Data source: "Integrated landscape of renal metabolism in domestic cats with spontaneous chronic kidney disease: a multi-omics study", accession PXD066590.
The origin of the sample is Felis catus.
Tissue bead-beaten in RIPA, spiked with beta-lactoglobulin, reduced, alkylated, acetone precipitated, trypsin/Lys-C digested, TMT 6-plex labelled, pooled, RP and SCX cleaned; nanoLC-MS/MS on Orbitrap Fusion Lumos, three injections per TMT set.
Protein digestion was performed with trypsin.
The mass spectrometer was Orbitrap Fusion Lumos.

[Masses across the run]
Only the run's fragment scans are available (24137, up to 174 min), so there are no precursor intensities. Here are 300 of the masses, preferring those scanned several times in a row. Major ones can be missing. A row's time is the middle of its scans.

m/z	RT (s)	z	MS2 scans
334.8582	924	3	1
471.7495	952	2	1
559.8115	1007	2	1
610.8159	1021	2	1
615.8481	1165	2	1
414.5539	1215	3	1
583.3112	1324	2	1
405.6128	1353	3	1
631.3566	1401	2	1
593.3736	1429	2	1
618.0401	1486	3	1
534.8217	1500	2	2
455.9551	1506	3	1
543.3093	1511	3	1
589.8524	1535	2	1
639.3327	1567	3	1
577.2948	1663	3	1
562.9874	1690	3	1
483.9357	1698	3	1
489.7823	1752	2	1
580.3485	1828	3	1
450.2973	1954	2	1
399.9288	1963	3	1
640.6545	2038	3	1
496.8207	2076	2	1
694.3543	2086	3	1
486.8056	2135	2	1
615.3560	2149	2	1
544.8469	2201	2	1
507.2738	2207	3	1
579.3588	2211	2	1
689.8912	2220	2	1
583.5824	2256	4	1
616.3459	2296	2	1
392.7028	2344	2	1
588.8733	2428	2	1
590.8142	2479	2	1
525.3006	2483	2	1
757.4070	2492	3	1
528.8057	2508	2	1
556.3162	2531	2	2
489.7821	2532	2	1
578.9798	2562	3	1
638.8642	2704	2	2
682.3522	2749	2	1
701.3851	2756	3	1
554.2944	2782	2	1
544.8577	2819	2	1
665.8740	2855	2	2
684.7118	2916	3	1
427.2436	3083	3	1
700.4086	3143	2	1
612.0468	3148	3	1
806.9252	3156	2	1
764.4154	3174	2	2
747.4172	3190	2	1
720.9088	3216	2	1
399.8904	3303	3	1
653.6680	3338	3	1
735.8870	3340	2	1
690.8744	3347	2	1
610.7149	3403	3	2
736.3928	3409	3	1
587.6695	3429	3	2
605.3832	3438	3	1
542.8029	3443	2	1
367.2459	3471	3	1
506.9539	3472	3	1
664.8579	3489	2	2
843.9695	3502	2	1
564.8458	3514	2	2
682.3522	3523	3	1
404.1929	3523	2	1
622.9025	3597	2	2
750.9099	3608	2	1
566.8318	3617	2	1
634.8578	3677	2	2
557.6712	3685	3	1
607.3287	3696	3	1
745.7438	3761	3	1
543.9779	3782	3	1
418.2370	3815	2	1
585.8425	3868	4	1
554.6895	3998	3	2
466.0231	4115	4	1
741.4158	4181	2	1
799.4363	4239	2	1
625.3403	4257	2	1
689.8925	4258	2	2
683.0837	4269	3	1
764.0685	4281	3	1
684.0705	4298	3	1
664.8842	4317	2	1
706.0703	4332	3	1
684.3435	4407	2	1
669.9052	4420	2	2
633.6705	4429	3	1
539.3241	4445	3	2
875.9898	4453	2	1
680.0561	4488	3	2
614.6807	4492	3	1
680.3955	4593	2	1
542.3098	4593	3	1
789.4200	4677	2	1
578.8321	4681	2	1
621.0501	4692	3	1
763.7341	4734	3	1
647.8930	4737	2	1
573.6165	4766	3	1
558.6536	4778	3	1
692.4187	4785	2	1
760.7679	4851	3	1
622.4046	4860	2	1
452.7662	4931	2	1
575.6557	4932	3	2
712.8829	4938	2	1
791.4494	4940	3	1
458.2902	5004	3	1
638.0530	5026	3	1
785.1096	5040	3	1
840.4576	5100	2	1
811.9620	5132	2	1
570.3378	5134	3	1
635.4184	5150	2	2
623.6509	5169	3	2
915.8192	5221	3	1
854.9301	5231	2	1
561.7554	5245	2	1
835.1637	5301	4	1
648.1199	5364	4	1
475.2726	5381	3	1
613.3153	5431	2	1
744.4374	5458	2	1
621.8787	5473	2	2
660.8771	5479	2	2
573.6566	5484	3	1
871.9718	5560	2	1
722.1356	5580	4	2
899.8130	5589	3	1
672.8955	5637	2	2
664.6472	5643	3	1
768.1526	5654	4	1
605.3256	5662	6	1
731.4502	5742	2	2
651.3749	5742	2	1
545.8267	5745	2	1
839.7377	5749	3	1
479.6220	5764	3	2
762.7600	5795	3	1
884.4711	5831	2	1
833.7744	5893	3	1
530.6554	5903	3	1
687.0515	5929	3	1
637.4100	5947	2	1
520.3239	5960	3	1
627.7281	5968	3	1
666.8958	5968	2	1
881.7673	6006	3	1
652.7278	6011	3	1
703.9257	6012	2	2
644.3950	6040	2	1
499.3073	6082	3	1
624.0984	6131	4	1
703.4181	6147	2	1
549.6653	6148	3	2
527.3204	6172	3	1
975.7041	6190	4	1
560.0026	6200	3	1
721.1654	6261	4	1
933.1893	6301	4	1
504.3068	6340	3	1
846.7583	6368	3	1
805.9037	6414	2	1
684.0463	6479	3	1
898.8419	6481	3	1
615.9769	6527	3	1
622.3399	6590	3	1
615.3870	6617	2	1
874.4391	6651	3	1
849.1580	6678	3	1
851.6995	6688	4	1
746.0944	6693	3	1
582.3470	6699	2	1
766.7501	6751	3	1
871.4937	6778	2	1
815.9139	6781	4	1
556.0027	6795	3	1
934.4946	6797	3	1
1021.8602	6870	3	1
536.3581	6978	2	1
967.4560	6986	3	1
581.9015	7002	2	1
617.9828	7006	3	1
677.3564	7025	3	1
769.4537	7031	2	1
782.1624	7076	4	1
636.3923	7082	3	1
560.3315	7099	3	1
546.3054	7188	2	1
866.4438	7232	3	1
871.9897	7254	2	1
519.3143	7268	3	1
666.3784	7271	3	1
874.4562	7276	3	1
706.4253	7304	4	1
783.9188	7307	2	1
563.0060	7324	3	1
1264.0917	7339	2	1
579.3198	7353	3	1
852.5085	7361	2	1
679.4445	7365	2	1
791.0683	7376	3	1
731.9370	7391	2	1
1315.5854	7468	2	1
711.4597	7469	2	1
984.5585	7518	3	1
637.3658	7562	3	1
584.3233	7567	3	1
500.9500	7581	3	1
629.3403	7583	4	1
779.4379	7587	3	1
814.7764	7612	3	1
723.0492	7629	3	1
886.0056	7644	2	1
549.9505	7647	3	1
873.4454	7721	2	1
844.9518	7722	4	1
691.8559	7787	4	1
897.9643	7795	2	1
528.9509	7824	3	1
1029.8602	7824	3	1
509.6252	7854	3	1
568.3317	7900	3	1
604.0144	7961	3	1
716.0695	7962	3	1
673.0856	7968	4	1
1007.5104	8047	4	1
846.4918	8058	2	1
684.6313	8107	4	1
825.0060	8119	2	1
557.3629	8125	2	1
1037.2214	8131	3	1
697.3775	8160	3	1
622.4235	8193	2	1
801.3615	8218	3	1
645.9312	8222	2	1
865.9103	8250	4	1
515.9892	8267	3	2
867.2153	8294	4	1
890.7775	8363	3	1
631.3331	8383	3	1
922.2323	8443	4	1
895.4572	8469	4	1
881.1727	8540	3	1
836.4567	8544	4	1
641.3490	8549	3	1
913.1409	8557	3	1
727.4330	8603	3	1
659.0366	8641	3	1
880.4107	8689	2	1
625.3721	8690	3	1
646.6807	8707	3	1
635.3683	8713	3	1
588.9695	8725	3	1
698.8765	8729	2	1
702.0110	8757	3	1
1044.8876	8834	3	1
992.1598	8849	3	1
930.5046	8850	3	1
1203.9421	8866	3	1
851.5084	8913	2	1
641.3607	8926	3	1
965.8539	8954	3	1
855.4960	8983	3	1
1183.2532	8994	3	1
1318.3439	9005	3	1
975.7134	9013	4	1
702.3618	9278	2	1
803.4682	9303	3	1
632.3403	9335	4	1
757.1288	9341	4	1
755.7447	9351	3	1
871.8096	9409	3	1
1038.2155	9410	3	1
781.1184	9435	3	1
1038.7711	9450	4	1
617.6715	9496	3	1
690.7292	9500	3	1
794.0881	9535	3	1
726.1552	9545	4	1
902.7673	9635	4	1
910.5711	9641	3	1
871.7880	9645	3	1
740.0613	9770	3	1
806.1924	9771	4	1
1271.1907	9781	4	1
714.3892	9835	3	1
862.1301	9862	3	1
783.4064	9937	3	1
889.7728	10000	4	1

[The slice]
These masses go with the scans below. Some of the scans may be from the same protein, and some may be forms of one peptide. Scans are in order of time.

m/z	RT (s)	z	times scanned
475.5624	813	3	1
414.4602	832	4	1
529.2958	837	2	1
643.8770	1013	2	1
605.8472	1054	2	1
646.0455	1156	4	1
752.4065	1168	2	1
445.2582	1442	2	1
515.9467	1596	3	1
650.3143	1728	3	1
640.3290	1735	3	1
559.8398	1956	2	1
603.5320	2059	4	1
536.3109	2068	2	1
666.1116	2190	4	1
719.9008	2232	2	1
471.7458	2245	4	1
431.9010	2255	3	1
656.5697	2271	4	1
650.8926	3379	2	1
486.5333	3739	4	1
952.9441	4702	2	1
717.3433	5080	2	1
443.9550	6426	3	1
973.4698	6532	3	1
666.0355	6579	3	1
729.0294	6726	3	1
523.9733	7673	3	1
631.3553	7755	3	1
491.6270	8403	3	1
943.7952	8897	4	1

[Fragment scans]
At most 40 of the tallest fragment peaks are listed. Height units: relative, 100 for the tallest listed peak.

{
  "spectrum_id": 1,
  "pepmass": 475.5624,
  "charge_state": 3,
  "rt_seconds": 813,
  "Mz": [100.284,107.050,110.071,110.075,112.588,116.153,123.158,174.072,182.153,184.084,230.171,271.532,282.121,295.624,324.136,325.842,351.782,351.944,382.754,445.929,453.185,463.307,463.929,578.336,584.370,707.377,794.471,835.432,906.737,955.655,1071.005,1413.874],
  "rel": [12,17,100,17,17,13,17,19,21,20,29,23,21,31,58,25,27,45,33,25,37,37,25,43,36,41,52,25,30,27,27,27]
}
Interpreted peaks:
mz,ion
110.071,H immonium
324.136,b7++
578.336,y3+
707.377,y4+
463.307,y2+
453.185,b5+
295.624,b6++
230.171,whole tag
835.432,y6+
282.121,internal SGH
Top candidate: HGNSGHGAEDSK(+229.16) - very strong, 99%
Protein: Serum amyloid A protein (SAA1, P19707)

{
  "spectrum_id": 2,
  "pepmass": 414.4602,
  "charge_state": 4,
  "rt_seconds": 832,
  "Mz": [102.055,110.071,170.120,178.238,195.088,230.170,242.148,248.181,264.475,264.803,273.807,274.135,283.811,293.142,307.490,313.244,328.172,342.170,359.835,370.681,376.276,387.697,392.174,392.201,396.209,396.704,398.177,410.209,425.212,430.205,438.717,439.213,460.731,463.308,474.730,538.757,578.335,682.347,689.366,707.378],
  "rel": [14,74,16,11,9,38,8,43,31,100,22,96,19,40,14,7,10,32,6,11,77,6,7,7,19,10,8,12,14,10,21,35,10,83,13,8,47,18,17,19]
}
Interpreted peaks:
mz,ion
274.135,b6+++
463.308,y2+
376.276,y1+
110.071,H immonium
578.335,y3+
293.142,b7+++
230.170,whole tag
439.213,b7++
342.170,b5++
707.378,y4+
689.366,y4-H2O+
102.055,E immonium
474.730,b8++
430.205,y11+++
195.088,internal GH
398.177,b10+++
359.835,b9+++
Top candidate: (+229.16)-HGN(+0.98)SGHGAEDSK(+229.16) - weak, 50%
Protein: Serum amyloid A protein (SAA1, P19707), if the peptide is right

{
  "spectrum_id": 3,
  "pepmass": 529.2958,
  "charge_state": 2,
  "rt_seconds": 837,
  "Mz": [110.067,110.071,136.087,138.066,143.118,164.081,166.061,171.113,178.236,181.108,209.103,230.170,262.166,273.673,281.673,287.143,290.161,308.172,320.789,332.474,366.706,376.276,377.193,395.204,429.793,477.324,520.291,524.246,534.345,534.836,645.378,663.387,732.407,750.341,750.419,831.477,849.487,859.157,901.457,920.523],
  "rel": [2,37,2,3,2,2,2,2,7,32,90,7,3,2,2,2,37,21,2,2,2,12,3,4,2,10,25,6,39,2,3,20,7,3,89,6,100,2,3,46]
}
Interpreted peaks:
mz,ion
849.487,y6+
209.103,b2+
750.419,y5+
920.523,y7+
534.345,y3+
110.071,H immonium
290.161,b3-H2O+
181.108,a2+
520.291,p-H2O++
308.172,b3+
663.387,y4+
376.276,y1+
477.324,y2+
230.170,whole tag
732.407,y5-H2O+
831.477,y6-H2O+
524.246,b5+
395.204,b4+
377.193,b4-H2O+
645.378,y4-H2O+
366.706,y5-H2O++
143.118,internal AV-CO
171.113,internal AV
Top candidate: HAVSEGTK(+229.16) - very strong, 99%
Protein: Histone H2B (H2BC4, A0ABI7Y7W4)

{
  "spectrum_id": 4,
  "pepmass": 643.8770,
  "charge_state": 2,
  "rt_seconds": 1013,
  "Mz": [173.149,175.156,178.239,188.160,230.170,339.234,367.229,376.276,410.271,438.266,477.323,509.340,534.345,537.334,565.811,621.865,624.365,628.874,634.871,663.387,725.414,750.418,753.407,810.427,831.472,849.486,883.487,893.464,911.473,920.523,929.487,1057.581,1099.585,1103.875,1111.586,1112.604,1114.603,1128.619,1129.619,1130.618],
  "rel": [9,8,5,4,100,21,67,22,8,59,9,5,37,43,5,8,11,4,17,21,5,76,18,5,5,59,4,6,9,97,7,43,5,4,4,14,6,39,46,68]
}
Compared with scan 3, the neutral mass is about 229.16 Da heavier. The peaks in common include scan 3's y1+, y2+, y3+, y4+, y5+, y6+ and y7+. Shifted by that mass: scan 3's b2+ to 438.266, b3+ to 537.334, b4+ to 624.365, b5+ to 753.407.
Interpreted peaks:
mz,ion
230.170,whole tag
920.523,y7+
750.418,y5+
367.229,b1+
438.266,b2+
849.486,y6+
537.334,b3+
534.345,y3+
376.276,y1+
339.234,a1+
663.387,y4+
753.407,b5+
634.871,p-H2O++
624.365,b4+
477.323,y2+
911.473,b7+
410.271,a2+
893.464,b7-H2O+
725.414,a5+
831.472,y6-H2O+
509.340,a3+
810.427,b6+
883.487,a7+
Top candidate: (+229.16)-HAVSEGTK(+229.16) - very strong, 99%
Protein: Histone H2B (H2BC4, A0ABI7Y7W4)

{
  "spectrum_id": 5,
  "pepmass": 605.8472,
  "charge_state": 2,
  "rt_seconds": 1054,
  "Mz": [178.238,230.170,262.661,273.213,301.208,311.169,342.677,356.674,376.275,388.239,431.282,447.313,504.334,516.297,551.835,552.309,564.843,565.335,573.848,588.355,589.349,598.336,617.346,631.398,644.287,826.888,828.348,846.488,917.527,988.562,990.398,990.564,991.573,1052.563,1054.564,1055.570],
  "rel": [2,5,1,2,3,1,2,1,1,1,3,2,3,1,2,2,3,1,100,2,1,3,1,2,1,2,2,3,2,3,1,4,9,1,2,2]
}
Interpreted peaks:
mz,ion
573.848,p-CH4SO++
230.170,whole tag
846.488,y6-CH4SO+
301.208,b1+
631.398,y4-CH4SO+
273.213,a1+
447.313,y2+
617.346,b4+
516.297,b3+
376.275,y1+
388.239,b2+
589.349,a4+
Top candidate: (+229.16)-ASQTM(+15.99)AK(+229.16) - strong, 90%
Protein: NADH-ubiquinone oxidoreductase 75 kDa subunit, mitochondrial (NDUFS1, A0ABI7ZB33)

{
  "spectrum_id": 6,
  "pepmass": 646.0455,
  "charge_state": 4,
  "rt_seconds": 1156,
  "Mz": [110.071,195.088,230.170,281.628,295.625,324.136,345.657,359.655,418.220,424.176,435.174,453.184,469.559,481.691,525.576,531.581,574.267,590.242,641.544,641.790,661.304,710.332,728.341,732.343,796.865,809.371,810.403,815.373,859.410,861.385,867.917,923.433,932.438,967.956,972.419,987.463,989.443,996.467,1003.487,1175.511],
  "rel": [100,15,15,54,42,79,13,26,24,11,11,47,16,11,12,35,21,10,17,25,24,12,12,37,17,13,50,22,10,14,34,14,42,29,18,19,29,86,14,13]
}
Against scan 1, this peptide measures about 1156.49 Da heavier. Recurring here: that scan's b5+, b6++ and b7++.
Interpreted peaks:
mz,ion
110.071,H immonium
996.467,y16++
324.136,b7++
810.403,y12++
453.184,b5+
295.625,b6++
932.438,y14++
732.343,y6+
531.581,b14+++
867.917,y13++
989.443,y8+
967.956,y15++
359.655,b8++
641.790,p-NH3++++
418.220,y3+
661.304,y5+
815.373,y21+++
574.267,b15+++
987.463,y16-H2O++
972.419,y8-NH3+
796.865,b14++
641.544,p-H2O++++
469.559,b12+++
230.170,whole tag
195.088,b2+
861.385,y7+
923.433,y14-H2O++
1175.511,y10+
710.332,y17+++
481.691,b10++
435.174,b5-H2O+
424.176,b9++
859.410,y13-NH3++
590.242,b6+
Top candidate: HGNSGHGAEDSK(+229.16)ADQEANEWGR - very strong, 99%
Protein: a variant or close relative of Serum amyloid A protein (SAA1, P19707)

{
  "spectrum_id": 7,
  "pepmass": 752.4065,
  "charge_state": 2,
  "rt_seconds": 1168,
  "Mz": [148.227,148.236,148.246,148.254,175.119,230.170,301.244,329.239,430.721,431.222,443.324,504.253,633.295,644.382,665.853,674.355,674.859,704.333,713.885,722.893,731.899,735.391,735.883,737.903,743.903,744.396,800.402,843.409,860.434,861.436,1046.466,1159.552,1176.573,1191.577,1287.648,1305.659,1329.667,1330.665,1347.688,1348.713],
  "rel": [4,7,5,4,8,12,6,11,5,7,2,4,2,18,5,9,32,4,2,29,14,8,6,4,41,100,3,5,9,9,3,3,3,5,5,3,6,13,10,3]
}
Interpreted peaks:
mz,ion
644.382,b4+
230.170,whole tag
329.239,b1+
861.436,y7+ isotope
860.434,y7+
175.119,y1+
301.244,a1+
843.409,y7-NH3+
430.721,y7++
504.253,y4+
633.295,y5+
Top candidate: (+229.16)-VISDARENSQR - very strong, 99%
Protein: Serum amyloid A protein (SAA1, P19707)

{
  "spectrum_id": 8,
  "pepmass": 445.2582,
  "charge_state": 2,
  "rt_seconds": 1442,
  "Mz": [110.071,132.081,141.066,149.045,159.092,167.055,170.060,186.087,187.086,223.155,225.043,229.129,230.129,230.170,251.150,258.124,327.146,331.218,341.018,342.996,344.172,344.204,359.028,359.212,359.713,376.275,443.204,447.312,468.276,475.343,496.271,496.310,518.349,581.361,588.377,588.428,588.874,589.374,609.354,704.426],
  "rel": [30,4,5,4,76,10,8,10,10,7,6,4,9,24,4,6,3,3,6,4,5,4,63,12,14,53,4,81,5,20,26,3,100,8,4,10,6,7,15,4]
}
Interpreted peaks:
mz,ion
518.349,y3+
447.312,y2+
159.092,W immonium
376.275,y1+
230.170,whole tag
186.087,b3+
230.129,internal AW-CO
258.124,internal AW
704.426,y4+
344.204,y4-NH3++
443.204,b5+
Top candidate: GGAWAAK(+229.16) - strong, 90%
Protein: Serum amyloid A protein (SAA1, P19707)

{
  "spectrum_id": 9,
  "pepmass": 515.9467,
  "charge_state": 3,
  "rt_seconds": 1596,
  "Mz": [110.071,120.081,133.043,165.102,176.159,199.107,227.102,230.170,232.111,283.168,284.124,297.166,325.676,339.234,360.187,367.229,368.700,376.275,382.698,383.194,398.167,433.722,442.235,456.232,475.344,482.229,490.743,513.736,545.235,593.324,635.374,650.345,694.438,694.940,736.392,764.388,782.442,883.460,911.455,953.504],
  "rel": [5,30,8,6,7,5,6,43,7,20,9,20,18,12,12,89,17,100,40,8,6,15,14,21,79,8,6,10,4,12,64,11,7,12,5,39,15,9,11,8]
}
Interpreted peaks:
mz,ion
376.275,y1+
367.229,b1+
475.344,y2+
635.374,y3+
230.170,whole tag
382.698,b5++
764.388,b5+
120.081,F immonium
456.232,b6++
297.166,b3++
325.676,b4++
782.442,y4+
339.234,a1+
593.324,b3+
911.455,b6+
650.345,b4+
284.124,internal PEG
883.460,a6+
133.043,C(cam) immonium
953.504,y6+
398.167,internal PEGN
227.102,internal PE
199.107,internal PE-CO
736.392,a5+
110.071,H immonium
545.235,internal PEGNF
Top candidate: (+229.16)-HPEGNFC(+57.02)VK(+229.16) - very strong, 99%
Protein: alcohol dehydrogenase (ADH1C, A0ABI7ZWV5)

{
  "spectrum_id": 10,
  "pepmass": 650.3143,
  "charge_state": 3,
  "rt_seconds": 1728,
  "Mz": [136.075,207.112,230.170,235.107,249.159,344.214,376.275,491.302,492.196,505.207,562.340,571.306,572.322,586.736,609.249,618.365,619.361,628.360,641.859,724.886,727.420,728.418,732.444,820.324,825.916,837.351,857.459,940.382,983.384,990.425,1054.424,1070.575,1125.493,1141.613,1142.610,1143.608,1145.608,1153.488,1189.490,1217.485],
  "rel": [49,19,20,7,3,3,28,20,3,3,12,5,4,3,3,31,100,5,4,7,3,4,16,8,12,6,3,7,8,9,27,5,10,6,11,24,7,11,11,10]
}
Interpreted peaks:
mz,ion
619.361,y4+
136.075,Y immonium
376.275,y1+
1054.424,b9+
230.170,whole tag
491.302,y2+
207.112,a2+
732.444,y5+
562.340,y3+
1189.490,a10+
1153.488,b10-CH4SO+
1217.485,b10+
990.425,b9-CH4SO+
940.382,b8+
235.107,b2+
609.249,b10++
Top candidate: AYSDM(+15.99)REANYIGADK(+229.16) - very strong, 99%
Protein: Serum amyloid A protein (SAA1, P19707)

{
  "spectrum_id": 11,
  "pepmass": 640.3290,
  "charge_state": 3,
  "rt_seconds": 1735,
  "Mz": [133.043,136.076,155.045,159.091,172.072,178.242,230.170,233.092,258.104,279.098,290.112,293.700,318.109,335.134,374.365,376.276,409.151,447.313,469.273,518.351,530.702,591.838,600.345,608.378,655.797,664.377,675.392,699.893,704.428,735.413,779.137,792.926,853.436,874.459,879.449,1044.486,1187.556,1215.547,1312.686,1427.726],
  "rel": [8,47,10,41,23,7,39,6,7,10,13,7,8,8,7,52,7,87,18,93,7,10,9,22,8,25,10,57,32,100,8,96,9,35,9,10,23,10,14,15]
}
Against scan 8, the neutral mass is about 1029.46 Da heavier. Shared peaks include that scan's y1+, y2+, y3+ and y4+. Moved by the same mass: scan 8's b3+ to 1215.547 (b13+ here).
Interpreted peaks:
mz,ion
735.413,y13++
792.926,y14++
518.351,y3+
447.313,y2+
699.893,y12++
376.276,y1+
136.076,Y immonium
159.091,W immonium
230.170,whole tag
874.459,y15++
704.428,y4+
664.377,y11++
1187.556,a13+
172.072,b2+
155.045,b2-NH3+
1215.547,b13+
591.838,y10-NH3++
279.098,internal YD
600.345,y10++
335.134,b3+
318.109,b3-NH3+
Top candidate: GNYDAAQRGPGGAWAAK(+229.16) - very strong, 99%
Protein: Serum amyloid A protein (SAA1, P19707)

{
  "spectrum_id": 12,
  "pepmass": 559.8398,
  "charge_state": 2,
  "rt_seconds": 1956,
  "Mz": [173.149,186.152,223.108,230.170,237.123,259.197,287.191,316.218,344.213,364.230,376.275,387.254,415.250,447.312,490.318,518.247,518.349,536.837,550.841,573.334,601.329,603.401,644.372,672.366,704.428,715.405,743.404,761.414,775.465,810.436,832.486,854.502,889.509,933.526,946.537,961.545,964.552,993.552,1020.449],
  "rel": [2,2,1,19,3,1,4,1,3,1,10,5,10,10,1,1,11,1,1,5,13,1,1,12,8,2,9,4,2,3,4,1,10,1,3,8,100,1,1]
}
Relative to scan 8, the neutral mass is about 229.16 Da heavier. Shared peaks include scan 8's y1+, y2+, y3+ and y4+. Moved by the same mass: scan 8's b3+ to 415.250, b5+ to 672.366.
Interpreted peaks:
mz,ion
230.170,whole tag
601.329,b4+
672.366,b5+
518.349,y3+
415.250,b3+
447.312,y2+
376.275,y1+
743.404,b6+
704.428,y4+
387.254,a3+
573.334,a4+
832.486,y6+
287.191,b1+
344.213,b2+
775.465,y5+
715.405,a6+
644.372,a5+
259.197,a1+
316.218,a2+
Top candidate: (+229.16)-GGAWAAK(+229.16) - very strong, 99%
Protein: Serum amyloid A protein (SAA1, P19707)

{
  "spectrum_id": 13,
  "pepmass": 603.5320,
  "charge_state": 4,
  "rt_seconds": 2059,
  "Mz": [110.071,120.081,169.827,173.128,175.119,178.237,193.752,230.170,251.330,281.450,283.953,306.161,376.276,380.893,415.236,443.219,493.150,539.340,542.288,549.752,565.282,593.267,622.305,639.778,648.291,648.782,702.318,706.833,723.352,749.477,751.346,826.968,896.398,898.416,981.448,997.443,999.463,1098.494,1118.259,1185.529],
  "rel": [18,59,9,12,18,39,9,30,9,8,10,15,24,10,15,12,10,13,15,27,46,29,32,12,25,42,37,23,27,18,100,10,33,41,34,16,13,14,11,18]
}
Interpreted peaks:
mz,ion
751.346,b5+
120.081,F immonium
565.282,b3+
648.782,y11-NH3++
898.416,b6+
702.318,y5+
896.398,y7+
622.305,b4+
230.170,whole tag
593.267,y10++
549.752,y9++
723.352,a5+
648.291,y11-H2O++
706.833,y12++
175.119,y1+
110.071,H immonium
1185.529,y10+
997.443,y8+
542.288,y4+
306.161,y2+
1098.494,y9+
999.463,b7+
443.219,y3+
Top candidate: (+229.16)-YGDGEFTVQSTTGHC(+57.02)VHMR - very strong, 99%
Protein: RRM domain-containing protein (HNRNPF, A0ABI7WIR5)

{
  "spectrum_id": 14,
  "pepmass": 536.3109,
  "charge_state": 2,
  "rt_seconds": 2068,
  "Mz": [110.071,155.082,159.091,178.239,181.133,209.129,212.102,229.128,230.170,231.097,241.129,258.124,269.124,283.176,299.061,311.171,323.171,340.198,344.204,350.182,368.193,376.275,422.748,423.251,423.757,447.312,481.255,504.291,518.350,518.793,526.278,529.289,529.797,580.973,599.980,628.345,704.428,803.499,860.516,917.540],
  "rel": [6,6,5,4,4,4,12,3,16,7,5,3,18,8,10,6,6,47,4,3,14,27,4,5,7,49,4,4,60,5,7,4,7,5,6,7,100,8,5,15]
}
Interpreted peaks:
mz,ion
704.428,y4+
518.350,y3+
447.312,y2+
340.198,a5+
376.275,y1+
269.124,b4+
230.170,whole tag
917.540,y7+
368.193,b5+
212.102,b3+
803.499,y5+
311.171,internal PGGV
155.082,b2+
159.091,W immonium
860.516,y6+
241.129,a4+
344.204,y4-NH3++
350.182,b5-H2O+
258.124,internal WA
Top candidate: GPGGVWAAK(+229.16) - very strong, 99%
Protein: a variant or close relative of Serum amyloid A protein (SAA1, P19707)

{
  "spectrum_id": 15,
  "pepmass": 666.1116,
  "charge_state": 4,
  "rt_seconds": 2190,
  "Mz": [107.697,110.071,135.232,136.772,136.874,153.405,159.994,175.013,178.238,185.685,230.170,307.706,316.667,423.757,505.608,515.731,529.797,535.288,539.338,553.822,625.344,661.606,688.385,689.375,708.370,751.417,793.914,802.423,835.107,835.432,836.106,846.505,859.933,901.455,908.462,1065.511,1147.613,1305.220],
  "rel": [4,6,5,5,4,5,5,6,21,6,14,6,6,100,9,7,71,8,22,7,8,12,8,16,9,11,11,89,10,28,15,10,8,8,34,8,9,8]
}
Interpreted peaks:
mz,ion
423.757,b4++
802.423,y11++
529.797,b6++
908.462,y13++
539.338,y2+
230.170,whole tag
661.606,p-H2O++++
793.914,y11-NH3++
751.417,y4+
846.505,b4+
1147.613,y8+
708.370,b15+++
505.608,b9+++
859.933,y12++
535.288,y11+++
110.071,H immonium
Top candidate: (+229.16)-SGK(+229.16)DPN(+0.98)HYRPEGLPDK(+229.16)Y - strong, 90%
Protein: a variant or close relative of Serum amyloid A protein (SAA1, P19707)

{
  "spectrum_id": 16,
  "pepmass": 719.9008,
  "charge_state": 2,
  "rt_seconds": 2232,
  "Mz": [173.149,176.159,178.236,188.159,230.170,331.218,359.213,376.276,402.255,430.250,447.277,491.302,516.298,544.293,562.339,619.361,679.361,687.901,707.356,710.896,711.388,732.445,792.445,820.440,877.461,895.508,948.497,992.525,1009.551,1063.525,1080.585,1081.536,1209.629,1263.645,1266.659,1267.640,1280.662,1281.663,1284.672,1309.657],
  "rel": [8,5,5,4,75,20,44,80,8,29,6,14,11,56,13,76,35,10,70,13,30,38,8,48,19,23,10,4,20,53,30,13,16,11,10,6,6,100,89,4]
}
Against scan 10, this peptide measures about 510.13 Da lighter. Shared peaks include scan 10's y1+, y2+, y3+, y4+ and y5+. Shifted by that mass: scan 10's b8+ to 430.250 (b2+ here), b9+ to 544.293 (b3+ here), b10+ to 707.356 (b4+ here).
Interpreted peaks:
mz,ion
376.276,y1+
619.361,y4+
230.170,whole tag
707.356,b4+
544.293,b3+
1063.525,b8+
820.440,b5+
359.213,b1+
732.445,y5+
679.361,a4+
711.388,p-NH3++
1080.585,y8+
430.250,b2+
895.508,y6+
1009.551,y7+
331.218,a1+
877.461,b6+
491.302,y2+
562.339,y3+
710.896,p-H2O++
516.298,a3+
948.497,b7+
402.255,a2+
792.445,a5+
992.525,y7-NH3+
Top candidate: (+229.16)-EANYIGADK(+229.16) - very strong, 99%
Protein: Serum amyloid A protein (SAA1, P19707)

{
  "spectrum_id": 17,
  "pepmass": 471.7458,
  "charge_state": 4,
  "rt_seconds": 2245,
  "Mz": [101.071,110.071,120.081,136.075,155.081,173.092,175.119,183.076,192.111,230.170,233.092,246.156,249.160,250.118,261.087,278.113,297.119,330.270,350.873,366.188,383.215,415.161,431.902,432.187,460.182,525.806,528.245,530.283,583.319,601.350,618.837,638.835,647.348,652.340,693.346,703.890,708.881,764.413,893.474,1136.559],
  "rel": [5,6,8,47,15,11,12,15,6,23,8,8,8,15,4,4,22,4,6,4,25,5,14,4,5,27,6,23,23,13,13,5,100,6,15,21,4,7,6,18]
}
Interpreted peaks:
mz,ion
647.348,y9++
136.075,Y immonium
525.806,y6++
383.215,y3+
583.319,y7++
230.170,whole tag
530.283,y4+
297.119,b3-H2O+
703.890,y10++
693.346,y5+
250.118,internal NY-CO
183.076,b2-H2O+
431.902,y9+++
618.837,y8++
601.350,internal GADK(+229.16)
175.119,y1+
173.092,a2+
246.156,y2+
120.081,F immonium
192.111,y3++
110.071,H immonium
350.873,y6+++
460.182,b4-H2O+
638.835,y9-NH3++
278.113,internal NY
366.188,y3-NH3+
Top candidate: EANYIGADK(+229.16)YFHAR - very strong, 99%
Protein: Serum amyloid A protein (SAA1, P19707)

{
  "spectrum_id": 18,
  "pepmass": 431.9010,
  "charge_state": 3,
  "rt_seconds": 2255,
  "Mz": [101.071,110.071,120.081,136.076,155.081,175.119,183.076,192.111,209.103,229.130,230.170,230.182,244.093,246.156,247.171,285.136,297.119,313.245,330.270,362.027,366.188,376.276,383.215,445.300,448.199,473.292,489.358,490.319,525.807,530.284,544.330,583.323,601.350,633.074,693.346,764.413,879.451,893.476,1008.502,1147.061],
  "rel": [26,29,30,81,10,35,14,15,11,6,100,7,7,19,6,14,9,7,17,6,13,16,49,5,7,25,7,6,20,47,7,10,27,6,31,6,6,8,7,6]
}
Compared with scan 17, the neutral mass is about 590.27 Da lighter. Recurring here: scan 17's y1+, y2+, y3+, y3++, y4+, y5+, y6++ and y7++.
Interpreted peaks:
mz,ion
230.170,whole tag
136.076,Y immonium
383.215,y3+
530.284,y4+
175.119,y1+
693.346,y5+
120.081,F immonium
110.071,H immonium
601.350,b4+
101.071,a2+
473.292,internal DK(+229.16)
525.807,y6++
246.156,y2+
192.111,y3++
285.136,internal FH
366.188,y3-NH3+
209.103,internal HA
583.323,y7++
893.476,b6-H2O+
244.093,b3+
448.199,internal YFH
544.330,internal ADK(+229.16)
764.413,b5+
229.130,y2-NH3+
445.300,internal DK(+229.16)-CO
Top candidate: GADK(+229.16)YFHAR - very strong, 99%
Protein: Serum amyloid A protein (SAA1, P19707)

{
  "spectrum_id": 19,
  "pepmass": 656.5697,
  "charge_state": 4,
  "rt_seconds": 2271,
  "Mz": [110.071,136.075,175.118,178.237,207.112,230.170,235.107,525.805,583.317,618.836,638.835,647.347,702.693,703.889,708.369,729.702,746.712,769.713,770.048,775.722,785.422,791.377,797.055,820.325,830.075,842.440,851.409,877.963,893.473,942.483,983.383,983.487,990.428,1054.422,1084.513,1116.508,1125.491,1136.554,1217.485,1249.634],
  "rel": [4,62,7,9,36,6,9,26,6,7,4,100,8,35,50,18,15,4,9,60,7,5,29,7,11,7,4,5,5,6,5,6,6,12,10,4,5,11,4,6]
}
Against scan 10, this peptide measures about 674.33 Da heavier. Recurring here: scan 10's b2+, b9+ and b10+.
Interpreted peaks:
mz,ion
647.347,y9++
136.075,Y immonium
207.112,a2+
703.889,y10++
797.055,y18+++
525.805,y6++
729.702,y16+++
1054.422,b9+
235.107,b2+
618.836,y8++
842.440,y12++
175.118,y1+
785.422,y11++
990.428,b9-CH4SO+
230.170,whole tag
942.483,y14++
583.317,y7++
877.963,y13++
1217.485,b10+
851.409,y19+++
638.835,y9-NH3++
110.071,H immonium
Top candidate: AYSDM(+15.99)REANYIGADK(+229.16)YFHAR - very strong, 99%
Protein: Serum amyloid A protein (SAA1, P19707)

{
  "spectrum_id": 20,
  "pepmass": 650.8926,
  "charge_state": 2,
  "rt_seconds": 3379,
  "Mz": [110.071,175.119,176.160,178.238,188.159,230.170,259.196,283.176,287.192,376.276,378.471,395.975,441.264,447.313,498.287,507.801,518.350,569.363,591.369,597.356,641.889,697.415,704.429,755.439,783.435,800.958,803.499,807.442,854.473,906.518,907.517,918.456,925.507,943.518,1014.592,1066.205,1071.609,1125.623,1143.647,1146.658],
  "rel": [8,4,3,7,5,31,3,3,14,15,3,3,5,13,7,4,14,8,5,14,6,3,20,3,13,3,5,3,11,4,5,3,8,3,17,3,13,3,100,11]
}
Relative to scan 14, this peptide measures about 229.16 Da heavier. Shared peaks include that scan's y1+, y2+, y3+, y4+ and y5+. Shifted by that mass: that scan's b3+ to 441.264, b4+ to 498.287, b5+ to 597.356.
Interpreted peaks:
mz,ion
230.170,whole tag
704.429,y4+
1014.592,y8+
376.276,y1+
287.192,b1+
597.356,b5+
518.350,y3+
447.313,y2+
783.435,b6+
854.473,b7+
569.363,a5+
925.507,b8+
498.287,b4+
641.889,p-H2O++
803.499,y5+
441.264,b3+
507.801,y8++
259.196,a1+
755.439,a6+
Top candidate: (+229.16)-GPGGVWAAK(+229.16) - very strong, 99%
Protein: a variant or close relative of Serum amyloid A protein (SAA1, P19707)

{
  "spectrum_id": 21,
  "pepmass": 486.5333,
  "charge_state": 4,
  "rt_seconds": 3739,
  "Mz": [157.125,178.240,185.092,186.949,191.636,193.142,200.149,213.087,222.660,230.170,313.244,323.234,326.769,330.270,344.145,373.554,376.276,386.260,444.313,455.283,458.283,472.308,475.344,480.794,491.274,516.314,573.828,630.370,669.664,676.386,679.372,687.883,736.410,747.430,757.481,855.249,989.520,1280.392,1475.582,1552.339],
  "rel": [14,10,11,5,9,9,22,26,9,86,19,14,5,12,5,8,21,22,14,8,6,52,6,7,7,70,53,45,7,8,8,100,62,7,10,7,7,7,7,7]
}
Interpreted peaks: none made
Top candidate: unidentified

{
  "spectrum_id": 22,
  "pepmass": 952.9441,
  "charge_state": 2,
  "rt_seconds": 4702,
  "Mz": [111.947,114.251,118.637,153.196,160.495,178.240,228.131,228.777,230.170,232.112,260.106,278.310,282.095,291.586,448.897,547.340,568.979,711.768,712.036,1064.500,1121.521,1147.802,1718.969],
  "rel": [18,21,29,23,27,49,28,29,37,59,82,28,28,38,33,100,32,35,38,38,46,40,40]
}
Interpreted peaks: none made
Top candidate: none found

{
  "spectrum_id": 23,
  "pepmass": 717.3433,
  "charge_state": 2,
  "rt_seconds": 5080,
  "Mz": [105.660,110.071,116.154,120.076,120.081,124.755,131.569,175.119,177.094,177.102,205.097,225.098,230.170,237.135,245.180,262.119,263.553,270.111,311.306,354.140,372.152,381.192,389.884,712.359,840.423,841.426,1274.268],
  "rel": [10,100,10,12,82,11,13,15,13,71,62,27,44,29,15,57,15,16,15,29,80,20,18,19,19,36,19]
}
Interpreted peaks: none made
Top candidate: unidentified

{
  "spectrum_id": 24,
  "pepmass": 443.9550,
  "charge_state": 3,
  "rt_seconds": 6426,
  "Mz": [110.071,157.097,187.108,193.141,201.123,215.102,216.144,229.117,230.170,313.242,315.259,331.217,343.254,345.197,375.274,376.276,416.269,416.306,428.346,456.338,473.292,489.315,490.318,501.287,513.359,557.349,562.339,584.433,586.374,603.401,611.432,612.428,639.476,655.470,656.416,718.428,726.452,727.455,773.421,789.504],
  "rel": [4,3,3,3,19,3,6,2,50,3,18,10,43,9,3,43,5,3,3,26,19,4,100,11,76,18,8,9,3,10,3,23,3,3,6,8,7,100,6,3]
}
Interpreted peaks:
mz,ion
490.318,y2+
727.455,b5+
513.359,b3+
230.170,whole tag
376.276,y1+
343.254,b1+
456.338,b2+
612.428,b4+
201.123,internal DI-CO
473.292,y2-NH3+
315.259,a1+
603.401,y3+
584.433,a4+
718.428,y4+
428.346,a2+
187.108,internal VD-CO
157.097,internal GV
215.102,internal VD
586.374,y3-NH3+
229.117,internal DI
Top candidate: (+229.16)-IIGVDINK(+229.16) - very strong, 99%
Protein: alcohol dehydrogenase (ADH1C, A0ABI7ZWV5)

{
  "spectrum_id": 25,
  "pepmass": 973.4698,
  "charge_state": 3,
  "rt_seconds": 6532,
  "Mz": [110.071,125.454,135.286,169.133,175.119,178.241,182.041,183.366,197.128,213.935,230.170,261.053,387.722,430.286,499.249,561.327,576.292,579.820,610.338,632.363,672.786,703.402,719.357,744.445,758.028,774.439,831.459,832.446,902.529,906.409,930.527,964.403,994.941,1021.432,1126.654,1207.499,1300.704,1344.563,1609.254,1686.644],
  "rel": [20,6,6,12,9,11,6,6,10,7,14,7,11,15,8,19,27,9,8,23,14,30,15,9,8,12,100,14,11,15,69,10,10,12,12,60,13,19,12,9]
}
Interpreted peaks:
mz,ion
831.459,b7+
930.527,b8+
1207.499,y10+
703.402,b5+
576.292,y4+
632.363,b4+
110.071,H immonium
561.327,b3+
1344.563,y11+
430.286,b2+
906.409,y7+
672.786,y11++
230.170,whole tag
1021.432,y8+
1126.654,b10+
774.439,b6+
169.133,internal VP-CO
902.529,a8+
994.941,y17++
197.128,internal VP
175.119,y1+
Top candidate: (+229.16)-SIMAAAGVPVVEGYHGEDQSDQC(+57.02)LR - very strong, 99%
Protein: Methylcrotonoyl-CoA carboxylase 1 (MCCC1, A0ABI7YYC7)

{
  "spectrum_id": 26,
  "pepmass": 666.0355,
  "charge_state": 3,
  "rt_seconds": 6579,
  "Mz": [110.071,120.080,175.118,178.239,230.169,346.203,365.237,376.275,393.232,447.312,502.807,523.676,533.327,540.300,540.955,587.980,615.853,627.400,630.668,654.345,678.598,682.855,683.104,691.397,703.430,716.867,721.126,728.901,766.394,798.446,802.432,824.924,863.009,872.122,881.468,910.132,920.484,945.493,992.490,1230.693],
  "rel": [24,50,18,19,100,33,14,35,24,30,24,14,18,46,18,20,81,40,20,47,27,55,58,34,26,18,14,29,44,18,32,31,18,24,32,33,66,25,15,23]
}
Interpreted peaks:
mz,ion
230.169,whole tag
615.853,y8++
120.080,F immonium
540.300,b2+
766.394,b4+
802.432,y11++
728.901,y10++
502.807,y6++
393.232,b1+
1230.693,y8+
175.118,y1+
798.446,b9++
992.490,b6+
365.237,a1+
Top candidate: (+229.16)-YFPEPEVFK(+229.16)PER - very strong, 99%
Protein: Cytochrome P450 family 39 subfamily A member 1 (CYP39A1, A0ABI7YWN7)

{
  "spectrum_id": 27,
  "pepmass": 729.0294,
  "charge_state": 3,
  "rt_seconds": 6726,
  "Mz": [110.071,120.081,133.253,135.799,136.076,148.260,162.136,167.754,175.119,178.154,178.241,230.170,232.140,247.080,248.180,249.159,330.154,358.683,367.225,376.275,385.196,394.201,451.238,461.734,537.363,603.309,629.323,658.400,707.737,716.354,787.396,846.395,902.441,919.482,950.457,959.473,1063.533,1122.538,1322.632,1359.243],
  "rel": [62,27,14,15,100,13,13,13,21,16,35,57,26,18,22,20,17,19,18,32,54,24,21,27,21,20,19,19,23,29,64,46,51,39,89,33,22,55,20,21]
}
Interpreted peaks:
mz,ion
136.076,Y immonium
950.457,b6+
787.396,b5+
110.071,H immonium
230.170,whole tag
1122.538,y9+
385.196,b5-H2O++
846.395,y7+
959.473,y8+
716.354,b4+
120.081,F immonium
232.140,y2+
394.201,b5++
1063.533,b7+
175.119,y1+
603.309,y5+
358.683,b4++
629.323,b3+
367.225,b1+
Top candidate: (+229.16)-HFDSAYLYLNEEEIGR - very strong, 99%
Protein: NADP-dependent oxidoreductase domain-containing protein (AKR1C3, A0ABI7XTY8)

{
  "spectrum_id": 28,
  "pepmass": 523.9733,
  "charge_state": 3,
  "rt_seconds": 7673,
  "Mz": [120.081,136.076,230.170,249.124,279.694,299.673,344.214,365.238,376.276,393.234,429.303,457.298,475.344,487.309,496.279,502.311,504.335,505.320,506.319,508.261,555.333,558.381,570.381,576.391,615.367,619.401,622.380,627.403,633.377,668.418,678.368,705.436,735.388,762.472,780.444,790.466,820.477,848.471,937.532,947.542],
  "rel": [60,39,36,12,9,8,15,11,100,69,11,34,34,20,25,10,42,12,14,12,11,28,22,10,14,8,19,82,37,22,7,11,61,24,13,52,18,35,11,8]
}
Interpreted peaks:
mz,ion
376.276,y1+
627.403,b4+
120.081,F immonium
790.466,b5+
504.335,y2+
136.076,Y immonium
633.377,y3+
230.170,whole tag
457.298,b2+
762.472,a5+
570.381,b3+
487.309,y2-NH3+
344.214,b1+
615.367,y3-H2O+
780.444,y4+
429.303,a2+
937.532,b6+
Top candidate: (+229.16)-NIIGYFEQK(+229.16) - very strong, 99%
Protein: Endoplasmic reticulum protein 44 (ERP44, A0ABI7X669)

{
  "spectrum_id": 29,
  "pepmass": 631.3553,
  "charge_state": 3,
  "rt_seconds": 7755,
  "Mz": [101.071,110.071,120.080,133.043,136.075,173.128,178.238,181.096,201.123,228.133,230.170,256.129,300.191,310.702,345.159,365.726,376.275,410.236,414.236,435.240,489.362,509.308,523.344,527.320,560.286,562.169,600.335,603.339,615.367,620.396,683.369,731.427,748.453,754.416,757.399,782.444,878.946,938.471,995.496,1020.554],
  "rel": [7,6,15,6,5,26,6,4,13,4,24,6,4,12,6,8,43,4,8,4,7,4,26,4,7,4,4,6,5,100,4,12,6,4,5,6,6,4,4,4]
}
Interpreted peaks:
mz,ion
620.396,y3+
376.275,y1+
523.344,y2+
173.128,a2+
230.170,whole tag
120.080,F immonium
201.123,b2+
310.702,y3++
731.427,y4-NH3+
414.236,b4+
101.071,Q immonium
133.043,C(cam) immonium
782.444,b8-H2O+
748.453,y4+
345.159,internal C(+57.02)AL
300.191,b3+
228.133,internal NI
683.369,y10++
527.320,b5+
509.308,b5-H2O+
410.236,internal ALQP
Top candidate: TVVNISSVC(+57.02)ALQPFK(+229.16) - very strong, 99%
Protein: Sepiapterin reductase (SPR, A0ABI7XKL8)

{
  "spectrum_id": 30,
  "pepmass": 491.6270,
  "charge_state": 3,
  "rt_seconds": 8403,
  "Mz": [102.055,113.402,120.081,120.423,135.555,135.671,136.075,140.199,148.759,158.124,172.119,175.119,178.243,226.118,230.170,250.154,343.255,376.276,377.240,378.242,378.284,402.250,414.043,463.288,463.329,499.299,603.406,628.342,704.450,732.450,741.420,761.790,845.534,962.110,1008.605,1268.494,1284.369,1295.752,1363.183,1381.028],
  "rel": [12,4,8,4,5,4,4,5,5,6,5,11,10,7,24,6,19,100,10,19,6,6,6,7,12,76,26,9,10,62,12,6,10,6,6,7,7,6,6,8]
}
Interpreted peaks:
mz,ion
499.299,y4+
732.450,b4+
603.406,b3+
230.170,whole tag
343.255,b1+
741.420,y6+
102.055,E immonium
175.119,y1+
845.534,b5+
628.342,y5+
120.081,F immonium
226.118,internal PQ
402.250,y3+
250.154,y4++
Top candidate: (+229.16)-LFLELEPQVR - very strong, 99%
Protein: PCI domain-containing protein (GPS1, A0ABI7XVV1)

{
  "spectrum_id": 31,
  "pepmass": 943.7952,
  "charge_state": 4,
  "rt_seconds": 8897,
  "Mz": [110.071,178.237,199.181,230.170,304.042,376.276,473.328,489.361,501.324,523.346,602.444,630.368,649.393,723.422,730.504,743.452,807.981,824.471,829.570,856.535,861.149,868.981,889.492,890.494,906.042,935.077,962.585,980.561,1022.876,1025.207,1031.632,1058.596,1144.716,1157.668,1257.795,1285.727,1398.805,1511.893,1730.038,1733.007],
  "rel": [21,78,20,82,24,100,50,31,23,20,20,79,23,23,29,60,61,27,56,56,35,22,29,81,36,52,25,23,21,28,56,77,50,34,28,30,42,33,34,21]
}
Interpreted peaks: none made
Top candidate: none found

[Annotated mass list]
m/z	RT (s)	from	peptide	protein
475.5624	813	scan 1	HGNSGHGAEDSK(+229.16)	SAA1
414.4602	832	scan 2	(+229.16)-HGN(+0.98)SGHGAEDSK(+229.16) (only a guess)	SAA1, if the peptide is right
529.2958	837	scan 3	HAVSEGTK(+229.16)	H2BC4
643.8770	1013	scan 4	(+229.16)-HAVSEGTK(+229.16)	H2BC4
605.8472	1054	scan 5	(+229.16)-ASQTM(+15.99)AK(+229.16)	NDUFS1
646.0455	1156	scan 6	HGNSGHGAEDSK(+229.16)ADQEANEWGR	a variant or close relative of SAA1
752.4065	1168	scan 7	(+229.16)-VISDARENSQR	SAA1
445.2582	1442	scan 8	GGAWAAK(+229.16)	SAA1
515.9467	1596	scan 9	(+229.16)-HPEGNFC(+57.02)VK(+229.16)	ADH1C
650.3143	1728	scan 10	AYSDM(+15.99)REANYIGADK(+229.16)	SAA1
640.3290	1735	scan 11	GNYDAAQRGPGGAWAAK(+229.16)	SAA1
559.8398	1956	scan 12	(+229.16)-GGAWAAK(+229.16)	SAA1
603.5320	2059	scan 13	(+229.16)-YGDGEFTVQSTTGHC(+57.02)VHMR	HNRNPF
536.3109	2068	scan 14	GPGGVWAAK(+229.16)	a variant or close relative of SAA1
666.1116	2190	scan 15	(+229.16)-SGK(+229.16)DPN(+0.98)HYRPEGLPDK(+229.16)Y	a variant or close relative of SAA1
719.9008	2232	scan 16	(+229.16)-EANYIGADK(+229.16)	SAA1
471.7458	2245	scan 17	EANYIGADK(+229.16)YFHAR	SAA1
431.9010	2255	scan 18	GADK(+229.16)YFHAR	SAA1
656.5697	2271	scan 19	AYSDM(+15.99)REANYIGADK(+229.16)YFHAR	SAA1
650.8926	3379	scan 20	(+229.16)-GPGGVWAAK(+229.16)	a variant or close relative of SAA1
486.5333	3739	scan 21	no label	-
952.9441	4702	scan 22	no label	-
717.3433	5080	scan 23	no label	-
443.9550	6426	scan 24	(+229.16)-IIGVDINK(+229.16)	ADH1C
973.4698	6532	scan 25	(+229.16)-SIMAAAGVPVVEGYHGEDQSDQC(+57.02)LR	MCCC1
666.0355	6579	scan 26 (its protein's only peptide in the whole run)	(+229.16)-YFPEPEVFK(+229.16)PER	CYP39A1 (rests on one peptide)
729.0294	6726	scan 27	(+229.16)-HFDSAYLYLNEEEIGR	AKR1C3
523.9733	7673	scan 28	(+229.16)-NIIGYFEQK(+229.16)	ERP44
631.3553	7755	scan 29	TVVNISSVC(+57.02)ALQPFK(+229.16)	SPR
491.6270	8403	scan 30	(+229.16)-LFLELEPQVR	GPS1
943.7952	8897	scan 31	no label	-

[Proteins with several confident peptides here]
- Scans 1, 6, 7, 8, 10, 11, 12, 14, 15, 16, 17, 18, 19 and 20: 12 peptides of Serum amyloid A protein (SAA1, P19707) or of its close relatives. Scan 2 may belong here too.
- Scans 9 and 24: 2 peptides of alcohol dehydrogenase (ADH1C, A0ABI7ZWV5). These scans cover residues 106-114 and 220-227 of its 375 residues.